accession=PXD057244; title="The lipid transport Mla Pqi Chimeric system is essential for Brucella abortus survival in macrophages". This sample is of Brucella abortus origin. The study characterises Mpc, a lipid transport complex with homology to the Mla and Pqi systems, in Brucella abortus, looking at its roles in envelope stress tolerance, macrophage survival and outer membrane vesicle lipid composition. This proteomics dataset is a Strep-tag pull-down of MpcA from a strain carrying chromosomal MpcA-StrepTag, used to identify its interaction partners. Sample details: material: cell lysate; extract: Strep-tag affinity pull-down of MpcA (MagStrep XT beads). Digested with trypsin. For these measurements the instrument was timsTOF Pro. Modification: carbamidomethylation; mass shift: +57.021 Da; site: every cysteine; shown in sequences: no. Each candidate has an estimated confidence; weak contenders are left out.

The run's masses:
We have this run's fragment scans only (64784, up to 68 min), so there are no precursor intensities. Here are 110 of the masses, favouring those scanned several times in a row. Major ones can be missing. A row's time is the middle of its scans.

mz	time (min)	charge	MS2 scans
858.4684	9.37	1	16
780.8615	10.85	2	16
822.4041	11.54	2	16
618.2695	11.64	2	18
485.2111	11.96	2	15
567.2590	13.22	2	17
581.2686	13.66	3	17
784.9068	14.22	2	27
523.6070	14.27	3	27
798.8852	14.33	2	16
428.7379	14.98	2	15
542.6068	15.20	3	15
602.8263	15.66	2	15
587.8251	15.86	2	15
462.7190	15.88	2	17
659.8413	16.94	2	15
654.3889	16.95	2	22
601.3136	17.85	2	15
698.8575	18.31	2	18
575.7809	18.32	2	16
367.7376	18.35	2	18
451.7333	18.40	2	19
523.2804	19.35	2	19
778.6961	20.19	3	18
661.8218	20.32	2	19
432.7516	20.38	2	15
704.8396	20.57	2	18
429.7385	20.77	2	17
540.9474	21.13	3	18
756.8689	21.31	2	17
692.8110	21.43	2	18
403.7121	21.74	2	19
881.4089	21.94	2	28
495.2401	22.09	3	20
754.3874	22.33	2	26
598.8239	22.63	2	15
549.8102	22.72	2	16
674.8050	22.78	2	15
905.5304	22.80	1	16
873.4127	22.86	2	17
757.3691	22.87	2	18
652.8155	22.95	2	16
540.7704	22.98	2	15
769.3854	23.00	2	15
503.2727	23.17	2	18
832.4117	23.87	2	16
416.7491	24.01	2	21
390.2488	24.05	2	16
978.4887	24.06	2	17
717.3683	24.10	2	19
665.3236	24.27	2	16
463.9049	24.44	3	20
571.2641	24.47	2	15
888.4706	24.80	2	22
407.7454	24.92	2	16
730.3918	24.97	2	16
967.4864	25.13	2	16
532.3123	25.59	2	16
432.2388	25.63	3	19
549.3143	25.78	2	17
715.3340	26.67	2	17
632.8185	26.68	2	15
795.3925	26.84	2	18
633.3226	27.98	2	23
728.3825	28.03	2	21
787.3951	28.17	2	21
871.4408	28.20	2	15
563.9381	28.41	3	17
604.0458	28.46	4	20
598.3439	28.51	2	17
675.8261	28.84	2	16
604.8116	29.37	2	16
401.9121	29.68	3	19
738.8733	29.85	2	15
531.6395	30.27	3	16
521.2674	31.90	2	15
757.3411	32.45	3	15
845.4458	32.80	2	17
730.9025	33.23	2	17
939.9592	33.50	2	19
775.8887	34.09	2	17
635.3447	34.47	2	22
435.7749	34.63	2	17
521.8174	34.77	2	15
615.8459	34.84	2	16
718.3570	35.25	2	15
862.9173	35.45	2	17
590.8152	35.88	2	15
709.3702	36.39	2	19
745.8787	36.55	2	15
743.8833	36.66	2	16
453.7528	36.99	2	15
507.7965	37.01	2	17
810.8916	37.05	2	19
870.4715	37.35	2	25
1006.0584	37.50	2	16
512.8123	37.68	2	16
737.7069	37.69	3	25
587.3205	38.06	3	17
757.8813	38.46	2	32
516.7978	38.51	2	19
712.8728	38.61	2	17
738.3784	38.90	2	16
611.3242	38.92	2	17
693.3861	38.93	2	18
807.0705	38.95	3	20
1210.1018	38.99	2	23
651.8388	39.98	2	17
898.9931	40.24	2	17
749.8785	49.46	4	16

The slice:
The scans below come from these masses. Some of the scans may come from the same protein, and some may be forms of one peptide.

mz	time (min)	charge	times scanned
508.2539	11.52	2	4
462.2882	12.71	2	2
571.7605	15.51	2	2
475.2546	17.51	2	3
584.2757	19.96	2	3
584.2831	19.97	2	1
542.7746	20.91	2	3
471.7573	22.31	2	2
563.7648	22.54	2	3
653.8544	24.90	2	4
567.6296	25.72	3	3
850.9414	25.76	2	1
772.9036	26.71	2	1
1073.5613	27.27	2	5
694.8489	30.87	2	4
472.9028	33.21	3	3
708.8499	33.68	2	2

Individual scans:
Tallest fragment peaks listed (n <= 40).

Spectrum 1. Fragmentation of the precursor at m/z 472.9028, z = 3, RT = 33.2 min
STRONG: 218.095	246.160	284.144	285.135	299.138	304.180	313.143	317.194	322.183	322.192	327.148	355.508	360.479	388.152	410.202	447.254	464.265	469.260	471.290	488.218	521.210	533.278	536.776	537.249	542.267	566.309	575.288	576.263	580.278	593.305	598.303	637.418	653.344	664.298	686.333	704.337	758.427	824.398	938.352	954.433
Ion assignments: 246.16 is y2 +AR, 317.19 is y3 +A, 464.27 is y4 +F, 593.31 is y5 +E, 410.20 is y7(2+) +PE, 322.19 is b3 +ALH, 469.26 is b4 +F, 598.30 is b5 +E, 824.40 is b7 +PE, 575.29 is y5-18, 704.34 is y6-18, 304.18 is b3-18, 580.28 is b5-18, 285.14 is int HF
Rank 1: ALHFEPEEFAAR
Match confidence: 99%
Protein: Peptidase, M24 family (BruAb1_1520, Q57BY6)

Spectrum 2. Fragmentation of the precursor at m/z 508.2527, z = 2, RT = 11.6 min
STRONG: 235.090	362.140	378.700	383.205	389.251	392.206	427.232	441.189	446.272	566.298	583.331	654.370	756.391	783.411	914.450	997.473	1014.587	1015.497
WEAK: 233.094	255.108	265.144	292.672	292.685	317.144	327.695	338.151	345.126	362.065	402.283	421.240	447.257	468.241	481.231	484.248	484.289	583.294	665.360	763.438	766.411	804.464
Ion assignments: 389.25 is y3 +LTR, 446.27 is y4 +G, 583.33 is y5 +H, 654.37 is y6 +A, 783.41 is y7 +E, 392.21 is y7(2+), 914.45 is y8 +M, 233.09 is b2 +TM, 362.14 is b3 +E, 566.30 is y5-17, 383.21 is y7-18(2+), 1015.50 is parent
Rank 1: TMEAHGLTR
Match confidence: 99%
Protein: Peptidase, M24 family (BruAb1_1520, Q57BY6)

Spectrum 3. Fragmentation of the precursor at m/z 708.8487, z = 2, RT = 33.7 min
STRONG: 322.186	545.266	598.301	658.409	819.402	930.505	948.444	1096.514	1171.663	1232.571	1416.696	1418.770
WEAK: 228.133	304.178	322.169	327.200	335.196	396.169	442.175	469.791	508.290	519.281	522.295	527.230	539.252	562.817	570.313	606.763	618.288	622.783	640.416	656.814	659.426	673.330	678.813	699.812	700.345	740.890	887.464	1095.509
Ion assignments: 819.40 is y7, 948.44 is y8 +E, 1095.51 is y9 +F, 1232.57 is y10 +H, 673.33 is y11(2+) +L, 322.19 is b3 +ALH, 598.30 is b5 +FE, 539.25 is y9-18(2+), 304.18 is b3-18, 700.35 is parent-17(2+), 1416.70 is parent, 1096.51 is y9+i
Rank 1: ALHFEPEEFAAR
Match confidence: 90%
Protein: Peptidase, M24 family (BruAb1_1520, Q57BY6)

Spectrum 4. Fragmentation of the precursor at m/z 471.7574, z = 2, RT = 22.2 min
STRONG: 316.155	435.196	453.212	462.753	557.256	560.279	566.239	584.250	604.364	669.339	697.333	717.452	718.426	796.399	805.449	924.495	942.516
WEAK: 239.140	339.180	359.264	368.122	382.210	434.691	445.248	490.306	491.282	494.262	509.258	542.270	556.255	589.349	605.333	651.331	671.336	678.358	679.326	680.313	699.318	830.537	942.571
Ion assignments: 359.26 is y3 +IVK, 490.31 is y4 +M, 605.33 is y5 +D, 718.43 is y6 +L, 805.45 is y7 +S, 453.21 is b4, 584.25 is b5 +M, 697.33 is b6 +I, 796.40 is b7 +V, 435.20 is b4-18, 566.24 is b5-18, 679.33 is b6-18, 556.26 is a5, 669.34 is a6, 462.75 is parent-18(2+)
Rank 1: HSLDMIVK
Match confidence: 99%
Protein: Peptidase, M24 family (BruAb1_1520, Q57BY6)
Apparently also in the isolation window: IILITDKK (2+), giving 491.28 is y4, 604.36 is y5, 717.45 is y6, 830.54 is y7

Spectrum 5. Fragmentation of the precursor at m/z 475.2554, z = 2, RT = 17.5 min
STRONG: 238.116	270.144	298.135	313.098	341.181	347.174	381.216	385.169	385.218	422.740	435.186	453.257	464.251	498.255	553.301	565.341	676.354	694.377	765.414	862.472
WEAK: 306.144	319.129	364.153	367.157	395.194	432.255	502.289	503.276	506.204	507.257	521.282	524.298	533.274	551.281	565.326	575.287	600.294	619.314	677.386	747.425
Ion assignments: 381.22 is y3 +YAK, 565.34 is y5 +IA, 694.38 is y6 +E, 765.41 is y7 +A, 862.47 is y8 +P, 385.17 is b4, 498.26 is b5 +I, 676.35 is y6-18, 422.74 is y8-18(2+), 238.12 is b3-18, 367.16 is b4-18, 551.28 is b6-18, 306.14 is int AYA
Rank 1: SPAEIAYAK
Match confidence: 99%
Protein: Peptidase, M24 family (BruAb1_1520, Q57BY6)

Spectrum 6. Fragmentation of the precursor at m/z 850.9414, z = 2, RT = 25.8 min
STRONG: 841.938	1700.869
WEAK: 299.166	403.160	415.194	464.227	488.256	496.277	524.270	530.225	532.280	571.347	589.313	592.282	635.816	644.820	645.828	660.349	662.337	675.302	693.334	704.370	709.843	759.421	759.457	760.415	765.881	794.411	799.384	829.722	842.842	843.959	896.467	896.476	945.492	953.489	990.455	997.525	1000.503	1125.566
Ion assignments: 488.26 is y5, 589.31 is y6 +T, 759.42 is y8 +GL, 896.47 is y9 +H, 997.53 is y10 +T, 1125.57 is y11 +Q, 644.82 is y12(2+) +Y, 765.88 is y14(2+) +IE, 794.41 is y15(2+) +G, 704.37 is b6, 635.82 is b12(2+), 662.34 is b13-18(2+), 841.94 is parent-18(2+), 1700.87 is parent
Rank 1: IGIEYQTHGLTGANAR
Match confidence: 99%
Protein: Peptidase, M24 family (BruAb1_1520, Q57BY6)

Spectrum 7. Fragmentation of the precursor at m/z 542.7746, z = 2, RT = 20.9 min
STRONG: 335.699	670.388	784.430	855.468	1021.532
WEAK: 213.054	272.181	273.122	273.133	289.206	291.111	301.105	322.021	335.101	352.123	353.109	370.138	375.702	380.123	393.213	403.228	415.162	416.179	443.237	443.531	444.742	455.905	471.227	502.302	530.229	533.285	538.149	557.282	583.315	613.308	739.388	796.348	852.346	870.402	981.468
Ion assignments: 403.23 is y3 +DLR, 502.30 is y4 +V, 670.39 is y6 +PA, 335.70 is y6(2+), 784.43 is y7 +N, 855.47 is y8 +A, 415.16 is b4, 213.05 is b2-17, 273.12 is a3
Rank 1: DNANPAVDLR
Match confidence: 99%
Protein: Peptidase, M24 family (BruAb1_1520, Q57BY6)

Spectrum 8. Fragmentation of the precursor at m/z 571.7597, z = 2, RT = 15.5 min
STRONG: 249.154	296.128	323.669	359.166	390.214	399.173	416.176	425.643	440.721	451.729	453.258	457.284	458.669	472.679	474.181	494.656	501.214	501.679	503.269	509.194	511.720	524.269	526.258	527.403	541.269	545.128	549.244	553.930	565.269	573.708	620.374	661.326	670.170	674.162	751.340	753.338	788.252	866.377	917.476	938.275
Ion assignments: 751.34 is y7, 866.38 is y8 +D
Rank 1: LYDASGM[Oxidation]VDR
Match confidence: 60%
Close rivals: something unlisted, 40%
Protein: Peptidase, M24 family (BruAb1_1520, Q57BY6), if the peptide is right

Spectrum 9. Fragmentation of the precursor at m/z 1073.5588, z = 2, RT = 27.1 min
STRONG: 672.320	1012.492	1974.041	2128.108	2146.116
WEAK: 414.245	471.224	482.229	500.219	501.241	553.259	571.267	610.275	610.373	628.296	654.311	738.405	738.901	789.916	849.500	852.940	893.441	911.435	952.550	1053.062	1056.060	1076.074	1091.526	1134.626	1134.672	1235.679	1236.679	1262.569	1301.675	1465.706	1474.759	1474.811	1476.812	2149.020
Ion assignments: no ion series assigned
Rank 1: no peptide assigned

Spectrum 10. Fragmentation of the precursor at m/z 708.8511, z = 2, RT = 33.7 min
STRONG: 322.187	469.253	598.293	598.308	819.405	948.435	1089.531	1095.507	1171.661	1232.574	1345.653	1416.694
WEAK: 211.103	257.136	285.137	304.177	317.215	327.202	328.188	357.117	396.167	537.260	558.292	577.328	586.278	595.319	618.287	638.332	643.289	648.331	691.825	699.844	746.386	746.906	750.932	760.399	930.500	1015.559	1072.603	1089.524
Same neutral mass as scan 1, in a different charge state. Recurring here: that scan's b3, b4 and b5.
Ion assignments: 819.41 is y7, 948.44 is y8 +E, 1095.51 is y9 +F, 1232.57 is y10 +H, 1345.65 is y11 +L, 322.19 is b3 +ALH, 469.25 is b4 +F, 598.29 is b5 +E, 586.28 is b10(2+), 304.18 is b3-18, 699.84 is parent-18(2+), 1416.69 is parent, 285.14 is int HF
Rank 1: ALHFEPEEFAAR
Match confidence: 99%
Protein: Peptidase, M24 family (BruAb1_1520, Q57BY6)

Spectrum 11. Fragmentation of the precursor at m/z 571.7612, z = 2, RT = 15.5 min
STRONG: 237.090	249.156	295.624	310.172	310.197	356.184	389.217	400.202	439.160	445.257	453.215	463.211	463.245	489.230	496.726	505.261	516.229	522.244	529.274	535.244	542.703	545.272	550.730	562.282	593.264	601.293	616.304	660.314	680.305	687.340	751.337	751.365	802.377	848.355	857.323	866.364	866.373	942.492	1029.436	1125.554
Ion assignments: 389.22 is y3 +VDR, 593.26 is y5 +GM[Oxidation], 680.31 is y6 +S, 751.34 is y7 +A, 866.36 is y8 +D, 1029.44 is y9 +Y, 463.21 is b4, 529.27 is y5-64, 616.30 is y6-64, 687.34 is y7-64, 848.36 is y8-18, 249.16 is a2
Rank 1: LYDASGM[Oxidation]VDR
Match confidence: 99%
Protein: Peptidase, M24 family (BruAb1_1520, Q57BY6)

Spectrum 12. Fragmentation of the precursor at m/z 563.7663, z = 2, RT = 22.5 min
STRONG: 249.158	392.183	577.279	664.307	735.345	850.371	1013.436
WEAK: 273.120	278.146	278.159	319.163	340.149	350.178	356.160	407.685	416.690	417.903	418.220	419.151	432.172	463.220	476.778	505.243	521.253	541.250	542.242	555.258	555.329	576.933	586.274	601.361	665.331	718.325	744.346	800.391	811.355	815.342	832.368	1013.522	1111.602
Relative to scan 11, this peptide measures about 15.99 Da lighter. The peaks in common include that scan's b4. Moved by the same mass: that scan's y5 to 577.28, y6 to 664.31, y7 to 735.35, y8 to 850.37, y9 to 1013.44.
Ion assignments: 577.28 is y5, 664.31 is y6 +S, 735.35 is y7 +A, 850.37 is y8 +D, 1013.44 is y9 +Y, 392.18 is b3 +LYD, 463.22 is b4 +A, 273.12 is y2-17, 718.33 is y7-17, 832.37 is y8-18, 416.69 is y8-18(2+), 249.16 is a2, 555.26 is parent-17(2+)
Rank 1: LYDASGMVDR
Match confidence: 99%
Protein: Peptidase, M24 family (BruAb1_1520, Q57BY6)

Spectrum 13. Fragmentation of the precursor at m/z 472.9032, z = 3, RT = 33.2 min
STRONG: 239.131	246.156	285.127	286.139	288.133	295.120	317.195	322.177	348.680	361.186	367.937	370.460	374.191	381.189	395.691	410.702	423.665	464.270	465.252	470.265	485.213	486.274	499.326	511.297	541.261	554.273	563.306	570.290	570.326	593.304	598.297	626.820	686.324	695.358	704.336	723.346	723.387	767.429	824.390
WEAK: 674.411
Same precursor as scan 1 and at about the same time. Recurring here: that scan's b5, b7, y2, y3, y4 and y5.
Ion assignments: 246.16 is y2 +AR, 317.20 is y3 +A, 464.27 is y4 +F, 593.30 is y5 +E, 598.30 is b5, 695.36 is b6 +P, 824.39 is b7 +E, 704.34 is y6-18
Rank 1: ALHFEPEEFAAR
Match confidence: 99%
Protein: Peptidase, M24 family (BruAb1_1520, Q57BY6)

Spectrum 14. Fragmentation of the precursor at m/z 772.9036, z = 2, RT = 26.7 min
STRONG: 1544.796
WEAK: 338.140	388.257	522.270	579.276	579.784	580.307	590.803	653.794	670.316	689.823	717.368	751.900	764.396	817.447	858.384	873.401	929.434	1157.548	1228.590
Ion assignments: 388.26 is y4, 929.43 is b9, 1157.55 is b11 +LD, 579.28 is b11(2+), 1228.59 is b12 +A, 764.40 is parent-17(2+), 1544.80 is parent
Rank 1: RAAELSDDALDAAVK
Match confidence: 90%
Protein: Peptidase, M24 family (BruAb1_1520, Q57BY6)

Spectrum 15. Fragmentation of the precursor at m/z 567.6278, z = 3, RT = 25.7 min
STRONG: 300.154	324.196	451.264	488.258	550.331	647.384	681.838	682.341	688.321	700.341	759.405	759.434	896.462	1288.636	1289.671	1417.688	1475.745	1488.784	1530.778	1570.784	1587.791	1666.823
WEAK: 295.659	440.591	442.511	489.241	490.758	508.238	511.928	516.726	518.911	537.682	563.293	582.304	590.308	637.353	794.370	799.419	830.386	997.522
The same neutral mass as scan 6, at another charge and at about the same time. Recurring here: scan 6's y5, y8, y9 and y10.
Ion assignments: 488.26 is y5, 759.41 is y8 +GLT, 896.46 is y9 +H, 997.52 is y10 +T, 563.29 is y11(2+) +Q, 1288.64 is y12 +Y, 1417.69 is y13 +E, 1530.78 is y14 +I, 1587.79 is y15 +G, 490.76 is y10-17(2+), 700.34 is y13-18(2+), 1570.78 is y15-17, 300.15 is int GIE
Rank 1: IGIEYQTHGLTGANAR
Match confidence: 99%
Protein: Peptidase, M24 family (BruAb1_1520, Q57BY6)

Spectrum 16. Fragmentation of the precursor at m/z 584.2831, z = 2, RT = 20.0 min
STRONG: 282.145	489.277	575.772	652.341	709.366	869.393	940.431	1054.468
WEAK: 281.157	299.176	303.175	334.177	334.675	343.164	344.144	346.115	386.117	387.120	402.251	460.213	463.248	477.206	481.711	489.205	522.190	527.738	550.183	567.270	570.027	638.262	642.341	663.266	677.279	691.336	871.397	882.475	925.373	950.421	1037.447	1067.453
Ion assignments: 303.18 is y3 +GAR, 402.25 is y4 +V, 489.28 is y5 +S, 652.34 is y6 +Y, 709.37 is y7 +G, 869.39 is y8 +C, 940.43 is y9 +A, 1054.47 is y10 +N, 527.74 is y10(2+), 299.18 is b3 +LNA, 1037.45 is y10-17, 281.16 is b3-18, 282.15 is b3-17, 575.77 is parent-17(2+), 346.12 is int NAC
Rank 1: LNACGYSVGAR
Match confidence: 99%
Protein: Peptidase, M24 family (BruAb1_1520, Q57BY6)

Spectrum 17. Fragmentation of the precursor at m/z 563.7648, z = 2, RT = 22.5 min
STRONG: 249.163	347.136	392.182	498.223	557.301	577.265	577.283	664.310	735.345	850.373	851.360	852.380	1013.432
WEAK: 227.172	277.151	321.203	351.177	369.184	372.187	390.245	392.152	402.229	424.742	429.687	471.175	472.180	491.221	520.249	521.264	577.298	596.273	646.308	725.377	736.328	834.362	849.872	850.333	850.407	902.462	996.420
Same precursor as scan 12 and at about the same time. Shared peaks include that scan's b3, y5, y6, y7, y8 and y9.
Ion assignments: 520.25 is y4, 577.28 is y5 +G, 664.31 is y6 +S, 735.35 is y7 +A, 850.37 is y8 +D, 1013.43 is y9 +Y, 277.15 is b2 +LY, 392.18 is b3 +D, 372.19 is y3-17, 646.31 is y6-18, 996.42 is y9-17, 498.22 is y9-18(2+), 249.16 is a2, 347.14 is int ASGM
Rank 1: LYDASGMVDR
Match confidence: 99%
Protein: Peptidase, M24 family (BruAb1_1520, Q57BY6)

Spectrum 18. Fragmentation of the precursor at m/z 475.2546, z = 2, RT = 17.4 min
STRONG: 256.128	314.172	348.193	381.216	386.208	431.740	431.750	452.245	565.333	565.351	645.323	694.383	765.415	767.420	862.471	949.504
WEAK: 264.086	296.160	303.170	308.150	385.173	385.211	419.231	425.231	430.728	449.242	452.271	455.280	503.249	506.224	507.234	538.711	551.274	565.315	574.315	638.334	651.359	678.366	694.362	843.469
The same precursor as scan 5 and at about the same time. Shared peaks include scan 5's b4, y3, y5, y6, y7 and y8.
Ion assignments: 381.22 is y3 +YAK, 452.25 is y4 +A, 565.33 is y5 +I, 694.38 is y6 +E, 765.42 is y7 +A, 862.47 is y8 +P, 431.74 is y8(2+), 256.13 is b3 +SPA, 385.17 is b4 +E, 551.27 is b6-18, 949.50 is parent, 296.16 is int AEI-18, 314.17 is int AEI, 348.19 is int IAY, 385.21 is int AEIA, 419.23 is int IAYA, 645.32 is int PAEIAY
Rank 1: SPAEIAYAK
Match confidence: 99%
Protein: Peptidase, M24 family (BruAb1_1520, Q57BY6)

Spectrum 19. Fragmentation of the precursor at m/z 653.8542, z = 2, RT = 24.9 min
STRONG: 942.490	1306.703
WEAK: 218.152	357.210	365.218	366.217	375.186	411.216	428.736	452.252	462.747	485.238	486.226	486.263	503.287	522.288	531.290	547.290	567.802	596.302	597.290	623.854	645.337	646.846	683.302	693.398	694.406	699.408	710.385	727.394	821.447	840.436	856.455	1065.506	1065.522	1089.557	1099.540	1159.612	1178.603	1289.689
Ion assignments: 218.15 is y2 +AK, 365.22 is y3 +F, 452.25 is y4 +S, 693.40 is y6 +LQ, 821.45 is y7 +Q, 1065.52 is y9 +DE, 1178.60 is y10 +L, 357.21 is b3 +KLD, 486.26 is b4 +E, 727.39 is b6 +QL, 942.49 is b8 +QS, 1089.56 is b9 +F, 596.30 is b5-18, 597.29 is b5-17, 710.39 is b6-17, 462.75 is b8-18(2+), 699.41 is a6, 645.34 is parent-17(2+), 1306.70 is parent
Rank 1: KLDEQLQSFAK
Match confidence: 99%
Protein: Peptidase, M24 family (BruAb1_1520, Q57BY6)

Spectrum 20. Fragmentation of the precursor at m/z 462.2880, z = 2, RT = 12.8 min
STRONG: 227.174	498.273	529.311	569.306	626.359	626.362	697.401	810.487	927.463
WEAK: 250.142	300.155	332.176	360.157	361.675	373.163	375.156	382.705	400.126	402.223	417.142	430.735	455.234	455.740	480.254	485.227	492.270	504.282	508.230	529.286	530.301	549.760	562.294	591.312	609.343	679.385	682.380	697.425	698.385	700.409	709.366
Ion assignments: no ion series assigned
Rank 1: not identified

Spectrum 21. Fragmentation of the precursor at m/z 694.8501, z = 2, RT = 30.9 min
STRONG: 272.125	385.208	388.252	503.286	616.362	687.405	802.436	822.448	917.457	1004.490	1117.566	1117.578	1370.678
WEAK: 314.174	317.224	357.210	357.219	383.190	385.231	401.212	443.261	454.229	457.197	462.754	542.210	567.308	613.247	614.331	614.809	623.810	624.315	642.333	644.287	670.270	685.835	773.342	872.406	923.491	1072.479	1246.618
Compared with scan 14, the neutral mass is about 156.11 Da lighter. Shared peaks include scan 14's y4. Shifted by that mass: that scan's b9 to 773.34 (b8 here), b12 to 1072.48 (b11 here).
Ion assignments: 317.22 is y3 +AVK, 388.25 is y4 +A, 503.29 is y5 +D, 616.36 is y6 +L, 687.41 is y7 +A, 802.44 is y8 +D, 917.46 is y9 +D, 1004.49 is y10 +S, 1117.58 is y11 +L, 1246.62 is y12 +E, 623.81 is y12(2+), 272.13 is b3 +AAE, 385.21 is b4 +L, 773.34 is b8, 1072.48 is b11 +LDA, 614.81 is y12-18(2+), 454.23 is b5-18, 685.84 is parent-18(2+), 314.17 is int AEL
Rank 1: AAELSDDALDAAVK
Match confidence: 99%
Protein: Peptidase, M24 family (BruAb1_1520, Q57BY6)

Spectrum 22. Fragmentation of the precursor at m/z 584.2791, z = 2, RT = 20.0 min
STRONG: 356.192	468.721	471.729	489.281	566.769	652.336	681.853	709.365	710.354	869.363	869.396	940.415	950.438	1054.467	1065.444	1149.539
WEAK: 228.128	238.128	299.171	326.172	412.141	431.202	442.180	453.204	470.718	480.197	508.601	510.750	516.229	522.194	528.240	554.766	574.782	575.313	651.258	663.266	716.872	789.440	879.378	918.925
The same precursor as scan 16 and at about the same time. Recurring here: that scan's b3, y5, y6, y7, y8, y9 and y10.
Ion assignments: 489.28 is y5, 652.34 is y6 +Y, 709.37 is y7 +G, 869.40 is y8 +C, 940.42 is y9 +A, 470.72 is y9(2+), 1054.47 is y10 +N, 299.17 is b3 +LNA, 516.23 is b5 +CG, 442.18 is b4-17
Rank 1: LNACGYSVGAR
Match confidence: 90%
Protein: Peptidase, M24 family (BruAb1_1520, Q57BY6)

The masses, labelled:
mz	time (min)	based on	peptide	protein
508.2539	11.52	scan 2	TMEAHGLTR	Peptidase, M24 family (Q57BY6)
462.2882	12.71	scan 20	unknown	-
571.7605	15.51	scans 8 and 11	LYDASGM[Oxidation]VDR	Peptidase, M24 family (Q57BY6)
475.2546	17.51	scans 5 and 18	SPAEIAYAK	Peptidase, M24 family (Q57BY6)
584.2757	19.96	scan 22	LNACGYSVGAR	Peptidase, M24 family (Q57BY6)
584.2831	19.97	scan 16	LNACGYSVGAR	Peptidase, M24 family (Q57BY6)
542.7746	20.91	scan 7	DNANPAVDLR	Peptidase, M24 family (Q57BY6)
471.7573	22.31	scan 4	HSLDMIVK	Peptidase, M24 family (Q57BY6)
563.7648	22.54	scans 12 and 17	LYDASGMVDR	Peptidase, M24 family (Q57BY6)
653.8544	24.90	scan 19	KLDEQLQSFAK	Peptidase, M24 family (Q57BY6)
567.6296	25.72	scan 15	IGIEYQTHGLTGANAR	Peptidase, M24 family (Q57BY6)
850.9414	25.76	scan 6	IGIEYQTHGLTGANAR	Peptidase, M24 family (Q57BY6)
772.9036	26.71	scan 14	RAAELSDDALDAAVK	Peptidase, M24 family (Q57BY6)
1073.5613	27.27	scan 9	unknown	-
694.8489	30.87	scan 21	AAELSDDALDAAVK	Peptidase, M24 family (Q57BY6)
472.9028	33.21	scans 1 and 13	ALHFEPEEFAAR	Peptidase, M24 family (Q57BY6)
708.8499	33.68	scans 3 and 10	ALHFEPEEFAAR	Peptidase, M24 family (Q57BY6)

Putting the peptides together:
- Scans 1, 2, 3, 4, 5, 6, 7, 10, 11, 12, 13, 14, 15, 16, 17, 18, 19, 21 and 22: 11 peptides of Peptidase, M24 family (BruAb1_1520, Q57BY6). These scans cover residues 2-13, 90-99, 112-148, 154-177, 296-304, 307-317 and 376-383 of its 383 residues. Scan 8 may belong here too.